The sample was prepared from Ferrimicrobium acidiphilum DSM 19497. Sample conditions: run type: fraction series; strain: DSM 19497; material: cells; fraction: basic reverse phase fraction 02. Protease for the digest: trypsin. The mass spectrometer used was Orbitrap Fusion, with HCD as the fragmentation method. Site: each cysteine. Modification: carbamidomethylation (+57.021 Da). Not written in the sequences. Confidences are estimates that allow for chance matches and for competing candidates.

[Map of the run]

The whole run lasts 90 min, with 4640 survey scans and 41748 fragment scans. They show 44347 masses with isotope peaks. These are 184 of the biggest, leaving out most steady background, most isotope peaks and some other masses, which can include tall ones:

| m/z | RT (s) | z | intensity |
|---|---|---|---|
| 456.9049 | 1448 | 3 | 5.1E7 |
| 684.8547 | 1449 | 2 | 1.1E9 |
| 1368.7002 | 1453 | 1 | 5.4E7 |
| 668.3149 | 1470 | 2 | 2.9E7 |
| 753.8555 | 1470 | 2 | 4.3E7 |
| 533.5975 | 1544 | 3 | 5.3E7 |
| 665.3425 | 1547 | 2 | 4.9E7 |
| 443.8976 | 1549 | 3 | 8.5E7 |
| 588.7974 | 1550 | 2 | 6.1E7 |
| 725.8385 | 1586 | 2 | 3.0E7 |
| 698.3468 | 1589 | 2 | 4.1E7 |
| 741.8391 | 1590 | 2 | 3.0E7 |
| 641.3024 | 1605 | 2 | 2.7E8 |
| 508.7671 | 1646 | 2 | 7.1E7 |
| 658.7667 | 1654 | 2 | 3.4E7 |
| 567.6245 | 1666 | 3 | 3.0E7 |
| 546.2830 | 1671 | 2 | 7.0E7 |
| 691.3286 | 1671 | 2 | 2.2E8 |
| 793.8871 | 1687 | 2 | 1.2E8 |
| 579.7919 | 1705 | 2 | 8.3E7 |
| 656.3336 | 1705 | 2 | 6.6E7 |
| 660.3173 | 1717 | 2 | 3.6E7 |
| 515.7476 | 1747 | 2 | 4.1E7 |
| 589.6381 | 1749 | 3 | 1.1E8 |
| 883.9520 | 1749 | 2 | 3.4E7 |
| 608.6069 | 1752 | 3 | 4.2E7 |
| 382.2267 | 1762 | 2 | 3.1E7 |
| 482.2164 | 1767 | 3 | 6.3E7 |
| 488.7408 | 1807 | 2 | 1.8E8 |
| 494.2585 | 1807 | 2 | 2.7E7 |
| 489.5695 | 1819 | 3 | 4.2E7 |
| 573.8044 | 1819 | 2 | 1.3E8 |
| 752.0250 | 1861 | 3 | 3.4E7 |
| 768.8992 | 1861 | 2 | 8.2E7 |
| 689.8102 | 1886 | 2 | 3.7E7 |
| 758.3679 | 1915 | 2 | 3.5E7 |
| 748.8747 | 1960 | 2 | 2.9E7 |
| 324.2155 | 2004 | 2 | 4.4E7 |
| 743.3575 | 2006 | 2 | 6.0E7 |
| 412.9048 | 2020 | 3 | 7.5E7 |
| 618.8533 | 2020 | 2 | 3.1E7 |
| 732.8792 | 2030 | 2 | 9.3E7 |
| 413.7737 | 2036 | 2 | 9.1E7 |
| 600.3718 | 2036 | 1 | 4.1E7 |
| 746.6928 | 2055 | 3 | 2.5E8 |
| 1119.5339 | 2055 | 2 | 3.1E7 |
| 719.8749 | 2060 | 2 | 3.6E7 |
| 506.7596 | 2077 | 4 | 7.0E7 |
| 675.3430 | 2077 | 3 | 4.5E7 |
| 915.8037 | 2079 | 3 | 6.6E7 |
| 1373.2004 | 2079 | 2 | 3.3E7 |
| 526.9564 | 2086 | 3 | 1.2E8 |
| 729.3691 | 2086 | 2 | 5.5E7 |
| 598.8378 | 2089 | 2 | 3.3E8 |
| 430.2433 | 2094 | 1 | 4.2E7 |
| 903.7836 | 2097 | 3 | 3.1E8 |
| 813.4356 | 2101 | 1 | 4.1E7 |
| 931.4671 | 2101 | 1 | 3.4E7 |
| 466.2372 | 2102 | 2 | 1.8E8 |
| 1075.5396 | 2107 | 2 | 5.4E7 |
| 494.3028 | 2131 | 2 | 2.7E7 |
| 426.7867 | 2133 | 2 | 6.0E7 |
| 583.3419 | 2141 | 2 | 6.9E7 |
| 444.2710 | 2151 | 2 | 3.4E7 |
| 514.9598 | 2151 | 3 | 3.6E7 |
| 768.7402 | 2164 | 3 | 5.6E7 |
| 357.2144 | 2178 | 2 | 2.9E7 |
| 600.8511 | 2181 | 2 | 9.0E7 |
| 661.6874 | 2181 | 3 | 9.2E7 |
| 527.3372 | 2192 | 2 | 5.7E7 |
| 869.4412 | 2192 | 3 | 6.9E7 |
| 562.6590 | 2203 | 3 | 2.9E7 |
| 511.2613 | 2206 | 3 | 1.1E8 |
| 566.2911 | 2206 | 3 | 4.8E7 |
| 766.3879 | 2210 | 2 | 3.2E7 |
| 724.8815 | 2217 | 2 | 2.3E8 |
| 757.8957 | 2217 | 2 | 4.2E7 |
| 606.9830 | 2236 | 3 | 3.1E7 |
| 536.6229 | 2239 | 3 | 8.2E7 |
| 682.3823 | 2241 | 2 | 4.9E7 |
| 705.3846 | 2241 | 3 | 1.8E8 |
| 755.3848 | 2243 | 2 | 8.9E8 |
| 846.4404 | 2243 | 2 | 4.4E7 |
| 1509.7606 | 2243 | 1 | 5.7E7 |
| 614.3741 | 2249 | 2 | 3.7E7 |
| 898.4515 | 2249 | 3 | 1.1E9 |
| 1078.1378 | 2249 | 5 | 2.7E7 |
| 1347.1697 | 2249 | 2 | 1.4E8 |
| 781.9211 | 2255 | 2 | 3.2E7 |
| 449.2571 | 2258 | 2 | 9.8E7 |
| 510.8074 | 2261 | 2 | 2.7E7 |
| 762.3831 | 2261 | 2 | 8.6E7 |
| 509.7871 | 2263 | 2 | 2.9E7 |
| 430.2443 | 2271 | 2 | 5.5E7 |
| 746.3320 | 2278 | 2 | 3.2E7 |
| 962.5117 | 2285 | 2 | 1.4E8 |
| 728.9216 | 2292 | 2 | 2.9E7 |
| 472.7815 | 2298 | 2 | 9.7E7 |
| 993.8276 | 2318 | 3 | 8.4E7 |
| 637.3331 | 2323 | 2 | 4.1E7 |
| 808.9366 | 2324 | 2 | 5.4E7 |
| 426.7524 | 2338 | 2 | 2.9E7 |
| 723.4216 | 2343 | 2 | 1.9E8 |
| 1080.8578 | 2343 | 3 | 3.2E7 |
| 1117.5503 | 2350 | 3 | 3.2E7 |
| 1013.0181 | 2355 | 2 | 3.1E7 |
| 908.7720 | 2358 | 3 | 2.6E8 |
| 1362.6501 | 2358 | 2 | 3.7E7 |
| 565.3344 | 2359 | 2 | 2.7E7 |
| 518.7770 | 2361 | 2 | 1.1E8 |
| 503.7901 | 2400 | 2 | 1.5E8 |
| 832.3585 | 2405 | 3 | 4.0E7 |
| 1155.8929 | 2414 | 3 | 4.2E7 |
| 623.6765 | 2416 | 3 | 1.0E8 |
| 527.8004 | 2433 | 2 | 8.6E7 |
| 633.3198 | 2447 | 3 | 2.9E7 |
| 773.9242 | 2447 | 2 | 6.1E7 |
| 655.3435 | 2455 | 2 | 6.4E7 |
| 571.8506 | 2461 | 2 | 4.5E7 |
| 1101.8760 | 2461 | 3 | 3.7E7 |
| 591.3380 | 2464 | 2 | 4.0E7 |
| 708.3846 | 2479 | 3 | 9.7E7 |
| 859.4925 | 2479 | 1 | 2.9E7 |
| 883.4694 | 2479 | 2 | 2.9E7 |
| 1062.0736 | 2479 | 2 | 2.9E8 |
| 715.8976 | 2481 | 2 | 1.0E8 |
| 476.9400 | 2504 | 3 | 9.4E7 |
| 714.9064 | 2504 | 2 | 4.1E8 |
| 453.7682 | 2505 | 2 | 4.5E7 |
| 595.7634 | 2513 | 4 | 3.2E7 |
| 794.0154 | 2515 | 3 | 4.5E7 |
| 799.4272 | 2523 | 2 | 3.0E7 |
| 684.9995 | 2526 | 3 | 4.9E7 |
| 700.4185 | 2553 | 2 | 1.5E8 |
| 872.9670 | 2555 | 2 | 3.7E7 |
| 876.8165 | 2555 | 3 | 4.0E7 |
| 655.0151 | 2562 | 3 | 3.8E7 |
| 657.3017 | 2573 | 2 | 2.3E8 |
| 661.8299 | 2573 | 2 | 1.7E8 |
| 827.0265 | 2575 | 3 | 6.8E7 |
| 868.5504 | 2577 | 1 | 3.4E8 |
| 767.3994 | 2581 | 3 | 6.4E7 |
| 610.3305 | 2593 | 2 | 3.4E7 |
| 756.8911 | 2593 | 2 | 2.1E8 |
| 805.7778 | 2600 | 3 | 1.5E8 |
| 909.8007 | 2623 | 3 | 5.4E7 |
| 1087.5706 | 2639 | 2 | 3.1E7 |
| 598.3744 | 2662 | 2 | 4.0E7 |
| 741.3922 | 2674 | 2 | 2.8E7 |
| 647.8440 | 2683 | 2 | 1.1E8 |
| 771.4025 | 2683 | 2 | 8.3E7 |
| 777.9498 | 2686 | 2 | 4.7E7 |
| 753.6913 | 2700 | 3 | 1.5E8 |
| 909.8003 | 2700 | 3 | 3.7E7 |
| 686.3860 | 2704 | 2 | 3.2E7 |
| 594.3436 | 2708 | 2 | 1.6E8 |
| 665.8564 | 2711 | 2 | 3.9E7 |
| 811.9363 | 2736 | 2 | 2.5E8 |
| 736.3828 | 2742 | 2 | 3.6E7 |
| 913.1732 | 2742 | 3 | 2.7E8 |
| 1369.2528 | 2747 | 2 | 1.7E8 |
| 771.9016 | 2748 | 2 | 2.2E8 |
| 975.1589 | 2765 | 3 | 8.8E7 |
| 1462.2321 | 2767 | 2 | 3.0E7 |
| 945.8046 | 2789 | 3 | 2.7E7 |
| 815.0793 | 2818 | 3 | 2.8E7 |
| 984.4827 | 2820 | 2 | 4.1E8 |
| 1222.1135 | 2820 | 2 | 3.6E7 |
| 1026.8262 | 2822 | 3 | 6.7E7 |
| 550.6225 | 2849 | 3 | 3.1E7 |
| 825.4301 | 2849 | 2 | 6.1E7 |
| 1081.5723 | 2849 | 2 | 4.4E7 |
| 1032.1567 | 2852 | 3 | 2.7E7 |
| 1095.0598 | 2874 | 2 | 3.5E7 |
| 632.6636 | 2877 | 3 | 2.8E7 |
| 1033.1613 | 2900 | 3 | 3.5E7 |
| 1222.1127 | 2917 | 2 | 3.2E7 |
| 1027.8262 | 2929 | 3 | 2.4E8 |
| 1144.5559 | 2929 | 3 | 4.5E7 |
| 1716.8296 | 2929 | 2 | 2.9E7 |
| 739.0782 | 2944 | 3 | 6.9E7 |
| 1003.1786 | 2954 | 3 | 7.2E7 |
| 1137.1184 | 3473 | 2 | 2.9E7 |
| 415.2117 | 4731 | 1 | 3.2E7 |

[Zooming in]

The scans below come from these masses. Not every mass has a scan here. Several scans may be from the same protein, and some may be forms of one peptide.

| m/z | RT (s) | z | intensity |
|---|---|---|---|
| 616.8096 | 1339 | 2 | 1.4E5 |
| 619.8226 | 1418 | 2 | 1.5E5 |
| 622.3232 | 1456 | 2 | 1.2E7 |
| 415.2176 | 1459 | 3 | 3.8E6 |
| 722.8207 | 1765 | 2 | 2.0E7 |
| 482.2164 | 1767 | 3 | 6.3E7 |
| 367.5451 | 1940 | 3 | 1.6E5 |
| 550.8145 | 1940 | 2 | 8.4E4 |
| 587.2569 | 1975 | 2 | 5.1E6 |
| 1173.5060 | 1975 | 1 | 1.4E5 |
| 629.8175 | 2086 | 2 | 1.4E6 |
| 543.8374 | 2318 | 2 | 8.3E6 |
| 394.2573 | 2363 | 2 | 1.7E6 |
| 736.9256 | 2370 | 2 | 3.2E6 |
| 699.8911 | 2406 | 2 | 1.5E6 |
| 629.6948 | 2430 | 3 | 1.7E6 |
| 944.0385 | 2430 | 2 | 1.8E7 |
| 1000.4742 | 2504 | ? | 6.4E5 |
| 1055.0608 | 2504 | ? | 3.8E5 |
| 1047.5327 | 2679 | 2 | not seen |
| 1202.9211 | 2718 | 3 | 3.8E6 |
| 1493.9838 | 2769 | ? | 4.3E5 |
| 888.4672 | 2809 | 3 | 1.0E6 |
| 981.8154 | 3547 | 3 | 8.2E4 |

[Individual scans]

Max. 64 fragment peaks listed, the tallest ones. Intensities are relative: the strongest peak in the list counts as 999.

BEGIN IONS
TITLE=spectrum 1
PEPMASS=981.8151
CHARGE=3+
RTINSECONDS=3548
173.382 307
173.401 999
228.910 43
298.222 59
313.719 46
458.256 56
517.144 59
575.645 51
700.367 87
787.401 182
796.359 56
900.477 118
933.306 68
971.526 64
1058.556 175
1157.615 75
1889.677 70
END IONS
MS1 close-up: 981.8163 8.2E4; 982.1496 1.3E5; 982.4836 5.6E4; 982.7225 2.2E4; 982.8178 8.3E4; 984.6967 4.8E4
Match: SVTIDDMSLYQEIAGYVSAISPELADR, probability 60%
Protein: Ribonuclease G (rng, A0A0D8FY37), if the peptide is right
Marked peaks: 700.367 is y(6); 787.401 is y(7); 900.477 is y(8); 971.526 is y(9); 1058.556 is y(10); 1157.615 is y(11)

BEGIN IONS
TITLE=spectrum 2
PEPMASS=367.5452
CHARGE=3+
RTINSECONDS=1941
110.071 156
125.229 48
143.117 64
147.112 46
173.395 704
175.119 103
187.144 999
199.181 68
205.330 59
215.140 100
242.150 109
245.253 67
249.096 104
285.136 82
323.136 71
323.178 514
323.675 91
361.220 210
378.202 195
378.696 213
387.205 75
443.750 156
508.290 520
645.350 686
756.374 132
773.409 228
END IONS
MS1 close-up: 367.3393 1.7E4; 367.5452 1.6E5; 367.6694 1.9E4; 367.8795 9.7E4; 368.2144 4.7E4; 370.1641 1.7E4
Match: TLIQHFVSR, probability 99%
Protein: Ribonuclease G (rng, A0A0D8FY37)
Marked peaks: 110.071 is imm. H; 175.119 is y(1); 187.144 is a(2); 215.140 is b(2); 242.150 is IQ internal; 285.136 is HF internal; 323.178 is y(5)^2; 361.220 is y(3); 378.202 is y(6)-H2O^2; 378.696 is y(6)-NH3^2; 387.205 is y(6)^2; 443.750 is y(7)^2; 508.290 is y(4); 645.350 is y(5); 756.374 is y(6)-NH3; 773.409 is y(6)

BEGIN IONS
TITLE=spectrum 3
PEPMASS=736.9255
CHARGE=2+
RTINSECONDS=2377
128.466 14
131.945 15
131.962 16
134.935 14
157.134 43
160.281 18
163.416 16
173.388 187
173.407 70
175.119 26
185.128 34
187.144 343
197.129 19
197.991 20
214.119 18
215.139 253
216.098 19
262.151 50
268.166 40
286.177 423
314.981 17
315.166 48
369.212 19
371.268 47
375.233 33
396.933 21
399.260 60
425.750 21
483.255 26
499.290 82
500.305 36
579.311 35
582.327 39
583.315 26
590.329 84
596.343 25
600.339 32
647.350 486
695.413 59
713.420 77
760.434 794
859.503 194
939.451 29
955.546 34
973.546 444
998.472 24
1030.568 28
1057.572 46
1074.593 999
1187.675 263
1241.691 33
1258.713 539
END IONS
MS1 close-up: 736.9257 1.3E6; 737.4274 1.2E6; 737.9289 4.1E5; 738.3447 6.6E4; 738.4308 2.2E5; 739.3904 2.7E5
Match: TIAITNVIGSQLSR, probability 99%
Protein: Glutamine--fructose-6-phosphate aminotransferase [isomerizing] (glmS, A0A0D8FXR3)
Marked peaks: 157.134 is IA-CO internal; 175.119 is y(1); 185.128 is IA internal; 187.144 is a(2); 197.129 is b(2)-H2O; 214.119 is NV internal; 215.139 is b(2); 216.098 is TN internal; 262.151 is y(2); 268.166 is b(3)-H2O; 286.177 is b(3); 315.166 is TNV internal; 371.268 is a(4); 375.233 is y(3); 399.260 is b(4); 500.305 is b(5); 590.329 is y(5); 596.343 is b(6)-H2O; 647.350 is y(6); 695.413 is b(7)-H2O; 713.420 is b(7); 760.434 is y(7); 859.503 is y(8); 973.546 is y(9); 1057.572 is y(10)-NH3; 1074.593 is y(10); 1187.675 is y(11); 1241.691 is y(12)-NH3; 1258.713 is y(12)

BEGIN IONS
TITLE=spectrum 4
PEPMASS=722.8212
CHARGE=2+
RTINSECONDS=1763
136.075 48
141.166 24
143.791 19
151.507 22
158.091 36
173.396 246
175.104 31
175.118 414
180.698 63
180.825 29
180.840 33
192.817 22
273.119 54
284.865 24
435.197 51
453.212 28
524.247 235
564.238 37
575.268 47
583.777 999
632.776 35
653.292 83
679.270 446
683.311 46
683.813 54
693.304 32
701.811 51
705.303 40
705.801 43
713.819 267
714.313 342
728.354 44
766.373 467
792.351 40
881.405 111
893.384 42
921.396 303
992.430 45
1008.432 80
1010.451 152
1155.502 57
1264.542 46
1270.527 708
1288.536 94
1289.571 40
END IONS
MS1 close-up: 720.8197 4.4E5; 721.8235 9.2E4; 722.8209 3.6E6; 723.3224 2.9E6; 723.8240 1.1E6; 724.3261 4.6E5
Match: YDREDLESFDR, probability 99%
Protein: Ribonuclease G (rng, A0A0D8FY37)
Marked peaks: 136.075 is imm. Y; 158.091 is y(1)-NH3; 175.118 is y(1); 273.119 is y(2)-NH3; 435.197 is b(3); 524.247 is y(4); 564.238 is b(4); 575.268 is y(9)-NH3^2; 583.777 is y(9)^2; 632.776 is y(10)-NH3^2; 653.292 is y(5); 679.270 is b(5); 713.819 is precursor-H2O^2; 714.313 is precursor-NH3^2; 766.373 is y(6); 792.351 is b(6); 881.405 is y(7); 921.396 is b(7); 992.430 is y(8)-H2O; 1008.432 is b(8); 1010.451 is y(8); 1155.502 is b(9); 1264.542 is y(10)-NH3; 1270.527 is b(10)

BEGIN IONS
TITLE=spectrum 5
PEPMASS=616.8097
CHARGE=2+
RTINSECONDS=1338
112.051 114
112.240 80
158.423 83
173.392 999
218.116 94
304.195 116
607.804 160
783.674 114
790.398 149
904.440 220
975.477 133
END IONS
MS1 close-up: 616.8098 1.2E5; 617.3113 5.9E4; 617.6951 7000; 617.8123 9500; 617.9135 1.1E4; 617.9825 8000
Match: LGSANDGTQLEK, probability 90%
Protein: Uncharacterized protein (FEAC_09580, A0A0D8FVX7)
Marked peaks: 607.804 is precursor-H2O^2; 790.398 is y(7); 904.440 is y(8); 975.477 is y(9)

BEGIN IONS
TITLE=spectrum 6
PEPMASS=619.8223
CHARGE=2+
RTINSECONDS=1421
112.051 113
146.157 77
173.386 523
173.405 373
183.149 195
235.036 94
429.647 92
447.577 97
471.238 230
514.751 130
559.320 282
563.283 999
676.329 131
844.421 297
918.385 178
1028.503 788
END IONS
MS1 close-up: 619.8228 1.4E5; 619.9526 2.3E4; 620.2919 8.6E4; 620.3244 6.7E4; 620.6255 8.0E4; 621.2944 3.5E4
Match: LPPEQDPSTVR, probability 85%
Protein: Hydrogenase 4 membrane subunit (FEAC_21900, A0A0D8FT18)
Marked peaks: 183.149 is a(2); 514.751 is y(9)^2; 559.320 is y(5); 563.283 is y(10)^2; 1028.503 is y(9)

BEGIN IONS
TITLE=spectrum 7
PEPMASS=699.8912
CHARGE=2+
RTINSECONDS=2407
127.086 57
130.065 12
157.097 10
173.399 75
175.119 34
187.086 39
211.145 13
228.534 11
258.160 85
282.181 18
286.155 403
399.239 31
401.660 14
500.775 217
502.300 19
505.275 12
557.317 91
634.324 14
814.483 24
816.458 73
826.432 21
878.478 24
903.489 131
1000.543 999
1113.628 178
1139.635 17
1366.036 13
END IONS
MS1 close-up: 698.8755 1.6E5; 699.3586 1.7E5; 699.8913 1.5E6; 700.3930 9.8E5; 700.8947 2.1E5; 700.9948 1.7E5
Match: VWLPSGGSIVIDR, probability 99%
Protein: Ribonuclease G (rng, A0A0D8FY37)
Marked peaks: 175.119 is y(1); 211.145 is LP internal; 258.160 is a(2); 286.155 is b(2); 399.239 is b(3); 500.775 is y(10)^2; 502.300 is y(4); 557.317 is y(11)^2; 816.458 is y(8); 903.489 is y(9); 1000.543 is y(10); 1113.628 is y(11)

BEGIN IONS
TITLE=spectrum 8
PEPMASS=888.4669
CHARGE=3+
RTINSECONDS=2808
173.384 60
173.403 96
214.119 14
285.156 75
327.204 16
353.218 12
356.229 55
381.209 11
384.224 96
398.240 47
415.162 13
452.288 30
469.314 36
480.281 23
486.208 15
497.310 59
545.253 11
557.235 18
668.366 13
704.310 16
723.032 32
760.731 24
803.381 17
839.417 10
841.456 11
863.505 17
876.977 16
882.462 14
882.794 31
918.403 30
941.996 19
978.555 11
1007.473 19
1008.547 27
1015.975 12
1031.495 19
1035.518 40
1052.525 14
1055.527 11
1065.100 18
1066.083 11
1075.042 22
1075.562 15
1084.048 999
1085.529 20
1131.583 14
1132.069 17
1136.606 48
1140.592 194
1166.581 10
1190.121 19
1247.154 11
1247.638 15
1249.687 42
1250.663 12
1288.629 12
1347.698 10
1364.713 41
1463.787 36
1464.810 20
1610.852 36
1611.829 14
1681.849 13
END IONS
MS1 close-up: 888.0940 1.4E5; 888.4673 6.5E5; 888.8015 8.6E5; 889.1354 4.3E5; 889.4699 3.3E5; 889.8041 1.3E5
Match: VANVLPGMEAAFVDIGTN[Deamidated]KNAVLYR, probability 85% or VANVLPGMEAAFVDIGTNKN[Deamidated]AVLYR, probability 10%
Too few site-determining ions to place the modification firmly.
Protein: Ribonuclease G (rng, A0A0D8FY37)
Marked peaks (first sequence): 214.119 is NV internal; 285.156 is b(3); 327.204 is NVL internal; 356.229 is a(4); 384.224 is b(4); 398.240 is ANVL internal; 415.162 is PGME internal; 469.314 is a(5); 480.281 is b(5)-NH3; 497.310 is b(5); 841.456 is y(15)^2; 863.505 is y(7); 876.977 is y(16)^2; 882.462 is precursor-H2O^3; 882.794 is precursor-NH3^3; 1035.518 is y(19)^2; 1075.042 is y(20)-H2O^2; 1084.048 is y(20)^2; 1131.583 is y(21)-H2O^2; 1132.069 is y(21)-NH3^2; 1136.606 is y(10); 1140.592 is y(21)^2; 1190.121 is y(22)^2; 1247.154 is y(23)^2; 1249.687 is y(11); 1347.698 is y(12)-NH3; 1364.713 is y(12); 1463.787 is y(13); 1610.852 is y(14)

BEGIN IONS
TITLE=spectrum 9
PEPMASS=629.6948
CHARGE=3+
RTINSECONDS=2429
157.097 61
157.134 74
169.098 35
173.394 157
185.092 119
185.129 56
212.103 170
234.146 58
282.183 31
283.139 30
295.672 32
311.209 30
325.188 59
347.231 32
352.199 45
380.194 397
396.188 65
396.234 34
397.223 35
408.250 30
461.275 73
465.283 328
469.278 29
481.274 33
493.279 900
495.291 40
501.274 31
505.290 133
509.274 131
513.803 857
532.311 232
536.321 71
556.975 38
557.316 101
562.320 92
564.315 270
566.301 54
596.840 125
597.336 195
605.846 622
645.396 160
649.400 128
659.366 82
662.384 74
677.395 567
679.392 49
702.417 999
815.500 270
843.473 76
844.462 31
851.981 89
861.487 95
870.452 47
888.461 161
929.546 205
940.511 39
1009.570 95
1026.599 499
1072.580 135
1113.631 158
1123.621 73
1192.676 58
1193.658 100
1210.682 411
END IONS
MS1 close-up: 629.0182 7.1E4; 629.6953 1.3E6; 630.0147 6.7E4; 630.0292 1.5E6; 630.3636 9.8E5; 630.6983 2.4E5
Match: LAPGGPAIPSPNLGLANLSK, probability 99%
Protein: Menaquinol-cytochrome c reductase cytochrome c subunit (qcrC, A0A0D8FWD7)
Marked peaks: 157.097 is PS-CO internal; 157.134 is a(2); 169.098 is AP internal; 185.092 is PS internal; 185.129 is b(2); 212.103 is PN internal; 234.146 is y(2); 282.183 is b(3); 283.139 is APGG internal; 325.188 is PNL internal; 347.231 is y(3); 380.194 is PGGPA internal; 396.188 is PSPN internal; 408.250 is y(8)^2; 461.275 is y(4); 465.283 is a(6); 493.279 is b(6); 495.291 is PNLGL internal; 505.290 is y(10)-NH3^2; 509.274 is PSPNL internal; 513.803 is y(10)^2; 532.311 is y(5); 536.321 is a(7); 557.316 is y(11)^2; 564.315 is b(7); 596.840 is y(12)-H2O^2; 597.336 is y(12)-NH3^2; 605.846 is y(12)^2; 645.396 is y(6); 662.384 is y(13)^2; 677.395 is b(8); 702.417 is y(7); 815.500 is y(8); 843.473 is b(10)-H2O; 851.981 is y(18)^2; 861.487 is b(10); 929.546 is y(9); 1009.570 is y(10)-NH3; 1026.599 is y(10); 1072.580 is b(12); 1113.631 is y(11); 1192.676 is y(12)-H2O; 1193.658 is y(12)-NH3; 1210.682 is y(12)

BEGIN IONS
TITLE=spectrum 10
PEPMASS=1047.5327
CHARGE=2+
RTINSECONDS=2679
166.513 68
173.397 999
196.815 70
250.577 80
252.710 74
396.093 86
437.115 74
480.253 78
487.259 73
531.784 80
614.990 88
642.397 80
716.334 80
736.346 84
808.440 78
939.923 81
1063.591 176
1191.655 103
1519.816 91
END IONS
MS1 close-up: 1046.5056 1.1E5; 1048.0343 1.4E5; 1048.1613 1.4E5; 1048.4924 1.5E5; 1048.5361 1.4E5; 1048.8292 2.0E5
Match: GASNTGSTNLQAALSAAVAAYR, probability 60%
Protein: PDZ domain (Also known as DHR or GLGF) (FEAC_18940, A0A0D8FT06), if the peptide is right
Marked peaks: 480.253 is y(4); 808.440 is y(8); 1063.591 is y(11); 1191.655 is y(12); 1519.816 is y(15)

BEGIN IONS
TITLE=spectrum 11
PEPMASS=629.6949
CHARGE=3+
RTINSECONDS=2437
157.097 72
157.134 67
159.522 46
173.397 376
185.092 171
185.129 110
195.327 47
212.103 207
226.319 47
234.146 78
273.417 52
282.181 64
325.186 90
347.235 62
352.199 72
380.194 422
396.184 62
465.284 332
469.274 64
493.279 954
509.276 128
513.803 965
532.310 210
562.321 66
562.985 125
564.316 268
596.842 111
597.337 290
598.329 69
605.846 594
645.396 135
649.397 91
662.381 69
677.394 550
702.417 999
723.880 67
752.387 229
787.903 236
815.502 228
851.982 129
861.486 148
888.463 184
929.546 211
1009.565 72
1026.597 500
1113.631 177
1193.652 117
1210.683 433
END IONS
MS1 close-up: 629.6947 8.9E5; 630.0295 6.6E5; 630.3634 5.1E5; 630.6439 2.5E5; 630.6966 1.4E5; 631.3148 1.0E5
The same precursor as scan 9 and at about the same time. Shared peaks include that scan's y(8), y(9), y(10), y(10)^2, y(11), y(12), y(12)^2 and y(18)^2.
Match: LAPGGPAIPSPNLGLANLSK, probability 99%
Protein: Menaquinol-cytochrome c reductase cytochrome c subunit (qcrC, A0A0D8FWD7)
Marked peaks: 157.097 is PS-CO internal; 157.134 is a(2); 185.092 is PS internal; 185.129 is b(2); 212.103 is PN internal; 234.146 is y(2); 282.181 is b(3); 325.186 is PNL internal; 380.194 is PGGPA internal; 465.284 is a(6); 493.279 is b(6); 509.276 is PSPNL internal; 513.803 is y(10)^2; 532.310 is y(5); 564.316 is b(7); 596.842 is y(12)-H2O^2; 597.337 is y(12)-NH3^2; 605.846 is y(12)^2; 645.396 is y(6); 677.394 is b(8); 702.417 is y(7); 815.502 is y(8); 851.982 is y(18)^2; 861.486 is b(10); 929.546 is y(9); 1009.565 is y(10)-NH3; 1026.597 is y(10); 1113.631 is y(11); 1193.652 is y(12)-NH3; 1210.683 is y(12)

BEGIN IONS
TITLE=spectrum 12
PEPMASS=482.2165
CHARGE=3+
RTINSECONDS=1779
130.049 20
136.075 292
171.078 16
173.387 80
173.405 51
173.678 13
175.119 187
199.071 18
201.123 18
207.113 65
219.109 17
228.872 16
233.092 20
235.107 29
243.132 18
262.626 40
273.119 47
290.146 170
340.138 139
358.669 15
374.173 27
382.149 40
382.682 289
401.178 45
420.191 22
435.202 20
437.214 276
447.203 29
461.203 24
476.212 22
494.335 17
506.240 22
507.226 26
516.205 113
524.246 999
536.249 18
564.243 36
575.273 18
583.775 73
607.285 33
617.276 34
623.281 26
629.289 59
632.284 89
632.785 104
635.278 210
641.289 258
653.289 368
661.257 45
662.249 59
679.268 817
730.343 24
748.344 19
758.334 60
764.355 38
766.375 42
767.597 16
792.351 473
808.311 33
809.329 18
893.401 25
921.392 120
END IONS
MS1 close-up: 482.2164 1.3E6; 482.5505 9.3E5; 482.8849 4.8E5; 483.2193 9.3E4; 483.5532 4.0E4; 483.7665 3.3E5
The same neutral mass as scan 4, at another charge and at about the same time. Recurring here: scan 4's b(5), b(6), b(7), y(1), y(4), y(5), y(6) and y(9)^2.
Match: YDREDLESFDR, probability 99%
Protein: Ribonuclease G (rng, A0A0D8FY37)
Marked peaks: 136.075 is imm. Y; 175.119 is y(1); 207.113 is SF-CO internal; 219.109 is y(3)^2; 235.107 is SF internal; 243.132 is LE internal; 262.626 is y(4)^2; 273.119 is y(2)-NH3; 290.146 is y(2); 340.138 is b(5)^2; 401.178 is DRE internal; 420.191 is y(3)-NH3; 435.202 is b(3); 437.214 is y(3); 461.203 is b(7)^2; 476.212 is precursor-H2O^3; 506.240 is y(4)-H2O; 516.205 is DRED internal; 524.246 is y(4); 536.249 is a(4); 564.243 is b(4); 583.775 is y(9)^2; 632.284 is y(10)-H2O^2; 632.785 is y(10)-H2O^2 iso1; 635.278 is y(5)-H2O; 641.289 is y(10)^2; 653.289 is y(5); 661.257 is b(5)-H2O; 679.268 is b(5); 764.355 is a(6); 766.375 is y(6); 792.351 is b(6); 893.401 is a(7); 921.392 is b(7)

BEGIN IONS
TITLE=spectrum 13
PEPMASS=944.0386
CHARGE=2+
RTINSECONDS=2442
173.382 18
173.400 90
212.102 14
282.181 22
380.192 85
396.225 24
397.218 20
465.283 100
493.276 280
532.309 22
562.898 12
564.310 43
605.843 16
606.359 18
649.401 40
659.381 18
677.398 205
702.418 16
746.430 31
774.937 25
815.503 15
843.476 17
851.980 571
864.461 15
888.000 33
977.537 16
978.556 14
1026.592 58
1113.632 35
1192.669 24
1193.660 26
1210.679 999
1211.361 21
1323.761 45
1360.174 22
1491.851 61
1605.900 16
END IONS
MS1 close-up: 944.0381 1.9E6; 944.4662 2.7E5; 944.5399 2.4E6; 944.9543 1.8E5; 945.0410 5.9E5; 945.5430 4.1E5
Same neutral mass as scan 9, at another charge and at about the same time. Shared peaks include that scan's y(5), y(7), y(8), y(10), y(11), y(12), y(12)^2 and y(18)^2.
Match: LAPGGPAIPSPNLGLANLSK, probability 99%
Protein: Menaquinol-cytochrome c reductase cytochrome c subunit (qcrC, A0A0D8FWD7)
Marked peaks: 212.102 is PN internal; 282.181 is b(3); 380.192 is PGGPA internal; 396.225 is b(5); 465.283 is a(6); 493.276 is b(6); 532.309 is y(5); 564.310 is b(7); 605.843 is y(12)^2; 649.401 is a(8); 659.381 is b(8)-H2O; 677.398 is b(8); 702.418 is y(7); 746.430 is y(15)^2; 774.937 is y(16)^2; 815.503 is y(8); 843.476 is b(10)-H2O; 851.980 is y(18)^2; 1026.592 is y(10); 1113.632 is y(11); 1192.669 is y(12)-H2O; 1193.660 is y(12)-NH3; 1210.679 is y(12); 1323.761 is y(13); 1491.851 is y(15); 1605.900 is y(17)

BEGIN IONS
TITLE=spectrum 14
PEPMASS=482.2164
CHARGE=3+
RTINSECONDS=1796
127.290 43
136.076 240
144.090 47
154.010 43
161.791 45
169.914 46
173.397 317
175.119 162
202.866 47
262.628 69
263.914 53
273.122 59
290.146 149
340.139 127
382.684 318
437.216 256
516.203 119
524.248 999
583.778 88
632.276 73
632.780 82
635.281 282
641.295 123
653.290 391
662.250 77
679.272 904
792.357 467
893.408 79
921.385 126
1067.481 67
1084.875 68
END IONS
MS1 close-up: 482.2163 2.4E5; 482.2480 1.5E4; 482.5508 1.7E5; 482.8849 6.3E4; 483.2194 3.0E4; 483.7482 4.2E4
Same precursor as scan 12 and at about the same time. Recurring here: scan 12's y(1), y(2), y(3), y(4), y(4)^2, y(5), y(9)^2 and y(10)^2.
Match: YDREDLESFDR, probability 99%
Protein: Ribonuclease G (rng, A0A0D8FY37)
Marked peaks: 136.076 is imm. Y; 175.119 is y(1); 262.628 is y(4)^2; 273.122 is y(2)-NH3; 290.146 is y(2); 340.139 is b(5)^2; 437.216 is y(3); 516.203 is DRED internal; 524.248 is y(4); 583.778 is y(9)^2; 632.780 is y(10)-NH3^2; 635.281 is y(5)-H2O; 641.295 is y(10)^2; 653.290 is y(5); 662.250 is b(5)-NH3; 679.272 is b(5); 792.357 is b(6)

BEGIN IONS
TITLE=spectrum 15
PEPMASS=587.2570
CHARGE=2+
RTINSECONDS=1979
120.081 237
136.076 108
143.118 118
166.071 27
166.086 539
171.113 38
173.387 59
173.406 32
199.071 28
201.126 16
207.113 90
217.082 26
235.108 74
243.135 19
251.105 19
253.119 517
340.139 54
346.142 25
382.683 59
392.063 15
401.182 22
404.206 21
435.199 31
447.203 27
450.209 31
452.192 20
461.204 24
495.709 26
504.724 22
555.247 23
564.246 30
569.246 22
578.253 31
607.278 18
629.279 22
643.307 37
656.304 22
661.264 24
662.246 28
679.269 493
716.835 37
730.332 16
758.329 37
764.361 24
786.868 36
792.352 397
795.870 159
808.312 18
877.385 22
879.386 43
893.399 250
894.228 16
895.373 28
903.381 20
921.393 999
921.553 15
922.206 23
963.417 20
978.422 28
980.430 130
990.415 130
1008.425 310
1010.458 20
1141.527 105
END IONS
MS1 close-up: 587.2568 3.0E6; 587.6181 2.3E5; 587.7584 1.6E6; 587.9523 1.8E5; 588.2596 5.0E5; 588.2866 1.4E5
Relative to scan 14, this peptide measures about 271.13 Da lighter. Recurring here: scan 14's b(5), b(5)^2 and b(6). Shifted by that mass: that scan's y(3) to 166.086 (y(1) here), y(4) to 253.119 (y(2) here).
Match: YDREDLESF, probability 99%
Protein: Ribonuclease G (rng, A0A0D8FY37)
Marked peaks: 120.081 is imm. F; 136.076 is imm. Y; 166.086 is y(1); 199.071 is ES-H2O internal; 217.082 is ES internal; 235.108 is y(2)-H2O; 243.135 is LE internal; 251.105 is a(2); 253.119 is y(2); 340.139 is b(5)^2; 401.182 is DRE internal; 435.199 is b(3); 452.192 is b(7)-H2O^2; 461.204 is b(7)^2; 495.709 is b(8)-H2O^2; 504.724 is b(8)^2; 564.246 is b(4); 578.253 is precursor-H2O^2; 661.264 is b(5)-H2O; 662.246 is b(5)-NH3; 679.269 is b(5); 764.361 is a(6); 792.352 is b(6); 893.399 is a(7); 903.381 is b(7)-H2O; 921.393 is b(7); 980.430 is a(8); 990.415 is b(8)-H2O; 1008.425 is b(8); 1010.458 is y(8)

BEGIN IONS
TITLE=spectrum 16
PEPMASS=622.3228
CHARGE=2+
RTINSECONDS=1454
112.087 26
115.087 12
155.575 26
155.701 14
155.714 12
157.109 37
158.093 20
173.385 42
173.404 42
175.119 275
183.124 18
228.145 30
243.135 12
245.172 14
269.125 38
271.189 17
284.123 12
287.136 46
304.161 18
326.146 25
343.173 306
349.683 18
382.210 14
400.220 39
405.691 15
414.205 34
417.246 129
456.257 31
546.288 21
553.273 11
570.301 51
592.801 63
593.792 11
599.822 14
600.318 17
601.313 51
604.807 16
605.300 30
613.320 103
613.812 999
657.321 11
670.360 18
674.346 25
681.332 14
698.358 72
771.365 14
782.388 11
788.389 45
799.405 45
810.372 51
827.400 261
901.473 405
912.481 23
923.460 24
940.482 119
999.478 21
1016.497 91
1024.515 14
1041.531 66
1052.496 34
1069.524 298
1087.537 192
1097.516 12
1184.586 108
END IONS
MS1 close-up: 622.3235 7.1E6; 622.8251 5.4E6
Match: RADLNQELER, probability 99%
Protein: Uncharacterized protein (FEAC_09580, A0A0D8FVX7)
Marked peaks: 112.087 is imm. R-NH3; 157.109 is y(1)-H2O; 158.093 is y(1)-NH3; 175.119 is y(1); 228.145 is b(2); 243.135 is EL internal; 287.136 is y(2)-NH3; 304.161 is y(2); 326.146 is b(3)-NH3; 343.173 is b(3); 349.683 is b(6)^2; 400.220 is y(3)-NH3; 405.691 is b(7)-NH3^2; 414.205 is b(7)^2; 417.246 is y(3); 456.257 is b(4); 546.288 is y(4); 553.273 is b(5)-NH3; 570.301 is b(5); 613.320 is precursor-H2O^2; 613.812 is precursor-NH3^2; 657.321 is y(5)-NH3; 670.360 is a(6); 674.346 is y(5); 681.332 is b(6)-NH3; 698.358 is b(6); 771.365 is y(6)-NH3; 788.389 is y(6); 799.405 is a(7); 810.372 is b(7)-NH3; 827.400 is b(7); 901.473 is y(7); 923.460 is b(8)-NH3; 940.482 is b(8); 999.478 is y(8)-NH3; 1016.497 is y(8); 1041.531 is a(9); 1052.496 is b(9)-NH3; 1069.524 is b(9); 1087.537 is y(9)

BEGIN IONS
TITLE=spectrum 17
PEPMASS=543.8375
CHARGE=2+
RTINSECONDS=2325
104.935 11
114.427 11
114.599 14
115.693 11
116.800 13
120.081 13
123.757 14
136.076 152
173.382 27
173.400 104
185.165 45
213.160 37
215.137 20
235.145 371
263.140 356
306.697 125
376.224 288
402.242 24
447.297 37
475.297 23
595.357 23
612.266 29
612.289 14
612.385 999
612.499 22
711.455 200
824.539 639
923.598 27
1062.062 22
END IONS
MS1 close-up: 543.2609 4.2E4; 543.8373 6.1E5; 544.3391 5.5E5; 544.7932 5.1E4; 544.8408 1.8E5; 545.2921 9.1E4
Match: YVLVPLVQR, probability 99%
Protein: PDZ domain (Also known as DHR or GLGF) (FEAC_18940, A0A0D8FT06)
Marked peaks: 136.076 is imm. Y; 185.165 is VL-CO internal; 213.160 is VL internal; 235.145 is a(2); 263.140 is b(2); 306.697 is y(5)^2; 376.224 is b(3); 402.242 is y(3); 447.297 is a(4); 475.297 is b(4); 595.357 is y(5)-NH3; 612.385 is y(5); 711.455 is y(6); 824.539 is y(7); 923.598 is y(8)

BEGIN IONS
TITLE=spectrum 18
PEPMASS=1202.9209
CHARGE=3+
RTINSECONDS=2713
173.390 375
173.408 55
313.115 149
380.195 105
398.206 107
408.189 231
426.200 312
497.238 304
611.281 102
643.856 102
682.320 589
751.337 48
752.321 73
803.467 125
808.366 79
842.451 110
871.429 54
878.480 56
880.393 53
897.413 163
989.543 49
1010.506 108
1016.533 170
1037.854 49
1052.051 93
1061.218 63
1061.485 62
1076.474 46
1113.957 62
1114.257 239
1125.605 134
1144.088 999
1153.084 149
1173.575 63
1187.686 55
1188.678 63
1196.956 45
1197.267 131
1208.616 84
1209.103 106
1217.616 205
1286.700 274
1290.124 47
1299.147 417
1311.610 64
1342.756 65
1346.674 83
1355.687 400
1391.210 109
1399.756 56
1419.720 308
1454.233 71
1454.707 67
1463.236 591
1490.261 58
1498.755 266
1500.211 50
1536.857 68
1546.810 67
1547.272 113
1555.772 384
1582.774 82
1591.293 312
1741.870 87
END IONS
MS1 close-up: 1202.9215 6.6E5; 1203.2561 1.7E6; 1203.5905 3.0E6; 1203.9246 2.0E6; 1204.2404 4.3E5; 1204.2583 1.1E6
Match: no reliable match

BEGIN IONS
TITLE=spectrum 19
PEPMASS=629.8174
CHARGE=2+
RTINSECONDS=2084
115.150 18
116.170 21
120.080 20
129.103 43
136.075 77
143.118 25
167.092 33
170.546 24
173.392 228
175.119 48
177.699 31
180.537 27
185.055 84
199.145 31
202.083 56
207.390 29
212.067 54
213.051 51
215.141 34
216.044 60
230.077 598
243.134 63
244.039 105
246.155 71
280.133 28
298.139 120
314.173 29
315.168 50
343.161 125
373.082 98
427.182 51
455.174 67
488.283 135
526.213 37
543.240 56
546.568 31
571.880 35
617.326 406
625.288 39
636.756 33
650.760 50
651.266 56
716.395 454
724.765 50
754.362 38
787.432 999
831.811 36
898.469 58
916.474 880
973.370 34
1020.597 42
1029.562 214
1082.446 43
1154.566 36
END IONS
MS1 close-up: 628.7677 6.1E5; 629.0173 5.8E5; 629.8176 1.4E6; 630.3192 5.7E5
Match: NN[Deamidated]LEAVEEIAR, probability 85% or N[Deamidated]NLEAVEEIAR, probability 15%
Too few site-determining ions to place the modification firmly.
Protein: Ribonuclease G (rng, A0A0D8FY37)
Marked peaks (first sequence): 175.119 is y(1); 202.083 is a(2); 212.067 is b(2)-H2O; 213.051 is b(2)-NH3; 215.141 is LE-CO internal; 230.077 is b(2); 243.134 is LE internal; 246.155 is y(2); 314.173 is LEA internal; 315.168 is a(3); 343.161 is b(3); 455.174 is b(4)-NH3; 488.283 is y(4); 526.213 is b(5)-NH3; 543.240 is b(5); 617.326 is y(5); 625.288 is b(6)-NH3; 716.395 is y(6); 787.432 is y(7); 898.469 is y(8)-H2O; 916.474 is y(8); 1029.562 is y(9)

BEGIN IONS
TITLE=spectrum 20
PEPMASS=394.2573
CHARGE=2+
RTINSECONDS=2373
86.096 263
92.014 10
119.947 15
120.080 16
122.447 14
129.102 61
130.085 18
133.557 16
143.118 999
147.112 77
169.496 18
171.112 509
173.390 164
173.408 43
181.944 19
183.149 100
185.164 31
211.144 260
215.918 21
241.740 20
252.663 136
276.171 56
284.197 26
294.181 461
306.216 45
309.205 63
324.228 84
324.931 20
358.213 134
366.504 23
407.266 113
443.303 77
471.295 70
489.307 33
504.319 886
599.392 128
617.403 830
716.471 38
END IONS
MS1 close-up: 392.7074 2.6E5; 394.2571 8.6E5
Match: AVLPLFK, probability 99%
Protein: Protein often found in actinomycetes clustered with signal peptidase and/or RNaseHII (FEAC_07580, A0A0D8FWM6)
Marked peaks: 86.096 is imm. L/I; 120.080 is imm. F; 129.102 is y(1)-H2O; 130.085 is y(1)-NH3; 143.118 is a(2); 147.112 is y(1); 171.112 is b(2); 183.149 is LP-CO internal; 211.144 is LP internal; 252.663 is y(4)^2; 276.171 is y(2)-H2O; 284.197 is b(3); 294.181 is y(2); 309.205 is y(5)^2; 324.228 is LPL internal; 358.213 is PLF internal; 407.266 is y(3); 471.295 is LPLF internal; 504.319 is y(4); 617.403 is y(5); 716.471 is y(6)

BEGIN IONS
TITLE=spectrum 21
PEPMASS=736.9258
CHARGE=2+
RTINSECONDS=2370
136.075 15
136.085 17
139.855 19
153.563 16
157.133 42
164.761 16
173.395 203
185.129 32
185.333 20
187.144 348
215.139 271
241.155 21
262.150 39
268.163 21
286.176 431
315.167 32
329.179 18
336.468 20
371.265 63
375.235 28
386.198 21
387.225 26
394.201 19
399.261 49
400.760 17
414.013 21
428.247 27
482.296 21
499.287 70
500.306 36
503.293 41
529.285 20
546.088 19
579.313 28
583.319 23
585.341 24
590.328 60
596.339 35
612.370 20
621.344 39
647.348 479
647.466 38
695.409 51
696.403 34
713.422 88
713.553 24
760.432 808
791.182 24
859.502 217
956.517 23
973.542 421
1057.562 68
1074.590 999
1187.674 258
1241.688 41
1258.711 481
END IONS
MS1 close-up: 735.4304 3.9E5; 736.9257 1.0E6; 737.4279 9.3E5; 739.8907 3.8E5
Same precursor as scan 3 and at about the same time. Shared peaks include scan 3's y(5), y(6), y(7), y(8), y(9), y(10), y(11) and y(12).
Match: TIAITNVIGSQLSR, probability 99%
Protein: Glutamine--fructose-6-phosphate aminotransferase [isomerizing] (glmS, A0A0D8FXR3)
Marked peaks: 157.133 is IA-CO internal; 185.129 is IA internal; 187.144 is a(2); 215.139 is b(2); 262.150 is y(2); 268.163 is b(3)-H2O; 286.176 is b(3); 315.167 is TNV internal; 371.265 is a(4); 375.235 is y(3); 399.261 is b(4); 428.247 is ITNV internal; 482.296 is b(5)-H2O; 500.306 is b(5); 503.293 is y(4); 529.285 is y(10)-NH3^2; 585.341 is y(11)-H2O^2; 590.328 is y(5); 596.339 is b(6)-H2O; 621.344 is y(12)-NH3^2; 647.348 is y(6); 695.409 is b(7)-H2O; 713.422 is b(7); 760.432 is y(7); 859.502 is y(8); 956.517 is y(9)-NH3; 973.542 is y(9); 1057.562 is y(10)-NH3; 1074.590 is y(10); 1187.674 is y(11); 1241.688 is y(12)-NH3; 1258.711 is y(12)

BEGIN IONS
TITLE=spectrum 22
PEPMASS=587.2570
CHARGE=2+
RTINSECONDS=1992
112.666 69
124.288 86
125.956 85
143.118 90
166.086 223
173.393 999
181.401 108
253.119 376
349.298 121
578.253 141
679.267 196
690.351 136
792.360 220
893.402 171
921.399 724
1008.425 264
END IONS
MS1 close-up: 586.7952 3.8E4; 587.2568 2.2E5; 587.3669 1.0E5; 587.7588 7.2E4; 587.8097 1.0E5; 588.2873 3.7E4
Same precursor as scan 15 and at about the same time. Recurring here: scan 15's b(5), b(6), b(7), b(8), y(1) and y(2).
Match: YDREDLESF, probability 99%
Protein: Ribonuclease G (rng, A0A0D8FY37)
Marked peaks: 166.086 is y(1); 253.119 is y(2); 578.253 is precursor-H2O^2; 679.267 is b(5); 792.360 is b(6); 893.402 is a(7); 921.399 is b(7); 1008.425 is b(8)

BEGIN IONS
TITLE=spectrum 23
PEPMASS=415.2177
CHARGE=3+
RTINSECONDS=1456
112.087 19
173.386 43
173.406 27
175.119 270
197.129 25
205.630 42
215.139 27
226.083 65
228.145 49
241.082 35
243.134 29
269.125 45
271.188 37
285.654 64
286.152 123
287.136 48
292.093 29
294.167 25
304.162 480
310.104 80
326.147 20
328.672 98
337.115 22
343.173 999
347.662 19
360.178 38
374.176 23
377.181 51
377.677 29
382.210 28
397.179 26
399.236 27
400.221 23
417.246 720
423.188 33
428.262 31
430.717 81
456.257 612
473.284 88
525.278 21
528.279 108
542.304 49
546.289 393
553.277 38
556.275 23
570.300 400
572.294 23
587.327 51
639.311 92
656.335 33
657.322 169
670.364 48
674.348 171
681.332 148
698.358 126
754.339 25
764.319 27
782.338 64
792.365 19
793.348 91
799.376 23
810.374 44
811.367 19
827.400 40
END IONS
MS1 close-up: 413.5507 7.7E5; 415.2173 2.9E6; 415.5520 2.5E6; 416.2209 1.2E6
Same neutral mass as scan 16, at another charge and at about the same time. Shared peaks include scan 16's b(5), b(6), b(7), y(1), y(2), y(3), y(4) and y(5).
Match: RADLNQELER, probability 99%
Protein: Uncharacterized protein (FEAC_09580, A0A0D8FVX7)
Marked peaks: 112.087 is imm. R-NH3; 175.119 is y(1); 215.139 is EL-CO internal; 228.145 is b(2); 243.134 is EL internal; 285.654 is b(5)^2; 286.152 is y(2)-H2O; 287.136 is y(2)-NH3; 304.162 is y(2); 326.147 is b(3)-NH3; 328.672 is y(5)-H2O^2; 343.173 is b(3); 399.236 is y(3)-H2O; 400.221 is y(3)-NH3; 417.246 is y(3); 428.262 is a(4); 456.257 is b(4); 528.279 is y(4)-H2O; 542.304 is a(5); 546.289 is y(4); 553.277 is b(5)-NH3; 570.300 is b(5); 656.335 is y(5)-H2O; 657.322 is y(5)-NH3; 670.364 is a(6); 674.348 is y(5); 681.332 is b(6)-NH3; 698.358 is b(6); 810.374 is b(7)-NH3; 827.400 is b(7)

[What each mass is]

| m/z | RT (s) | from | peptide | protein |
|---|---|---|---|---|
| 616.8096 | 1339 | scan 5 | LGSANDGTQLEK | Uncharacterized protein (A0A0D8FVX7) |
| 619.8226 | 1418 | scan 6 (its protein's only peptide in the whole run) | LPPEQDPSTVR | Hydrogenase 4 membrane subunit (A0A0D8FT18) (rests on one peptide) |
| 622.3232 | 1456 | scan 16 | RADLNQELER | Uncharacterized protein (A0A0D8FVX7) |
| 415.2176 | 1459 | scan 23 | RADLNQELER | Uncharacterized protein (A0A0D8FVX7) |
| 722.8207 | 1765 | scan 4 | YDREDLESFDR | rng |
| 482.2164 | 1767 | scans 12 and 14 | YDREDLESFDR | rng |
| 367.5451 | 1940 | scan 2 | TLIQHFVSR | rng |
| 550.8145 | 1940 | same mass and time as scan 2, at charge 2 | TLIQHFVSR | rng |
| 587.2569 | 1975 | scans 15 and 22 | YDREDLESF | rng |
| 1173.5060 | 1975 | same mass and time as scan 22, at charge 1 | YDREDLESF | rng |
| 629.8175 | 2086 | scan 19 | NN[Deamidated]LEAVEEIAR (site uncertain) | rng |
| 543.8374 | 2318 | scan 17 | YVLVPLVQR | PDZ domain (Also known as DHR or GLGF) (A0A0D8FT06) |
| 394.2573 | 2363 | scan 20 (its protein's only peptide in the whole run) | AVLPLFK | Protein often found in actinomycetes clustered with signal peptidase and/or RNaseHII (A0A0D8FWM6) (rests on one peptide) |
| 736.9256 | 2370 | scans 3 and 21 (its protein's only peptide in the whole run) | TIAITNVIGSQLSR | glmS (rests on one peptide) |
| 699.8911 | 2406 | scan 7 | VWLPSGGSIVIDR | rng |
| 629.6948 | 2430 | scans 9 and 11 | LAPGGPAIPSPNLGLANLSK | qcrC |
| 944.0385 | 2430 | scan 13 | LAPGGPAIPSPNLGLANLSK | qcrC |
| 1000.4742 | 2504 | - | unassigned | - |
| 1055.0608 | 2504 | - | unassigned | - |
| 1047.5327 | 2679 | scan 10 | GASNTGSTNLQAALSAAVAAYR (uncertain) | PDZ domain (Also known as DHR or GLGF) (A0A0D8FT06), if the peptide is right |
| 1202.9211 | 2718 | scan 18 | unassigned | - |
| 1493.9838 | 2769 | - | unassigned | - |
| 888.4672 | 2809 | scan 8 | VANVLPGMEAAFVDIGTN[Deamidated]KNAVLYR (site uncertain) | rng |
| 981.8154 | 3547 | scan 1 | SVTIDDMSLYQEIAGYVSAISPELADR (uncertain) | rng, if the peptide is right |

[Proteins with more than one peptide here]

- Scans 2, 4, 7, 8, 12, 14, 15, 19 and 22: 6 peptides of Ribonuclease G (rng, A0A0D8FY37). These scans cover residues 123-131, 148-172, 177-187, 384-396 and 423-433 of its 521 residues. Scan 1 may belong here too.
- Scans 5, 16 and 23: 2 peptides of Uncharacterized protein (FEAC_09580, A0A0D8FVX7). These scans cover residues 66-87 of its 126 residues.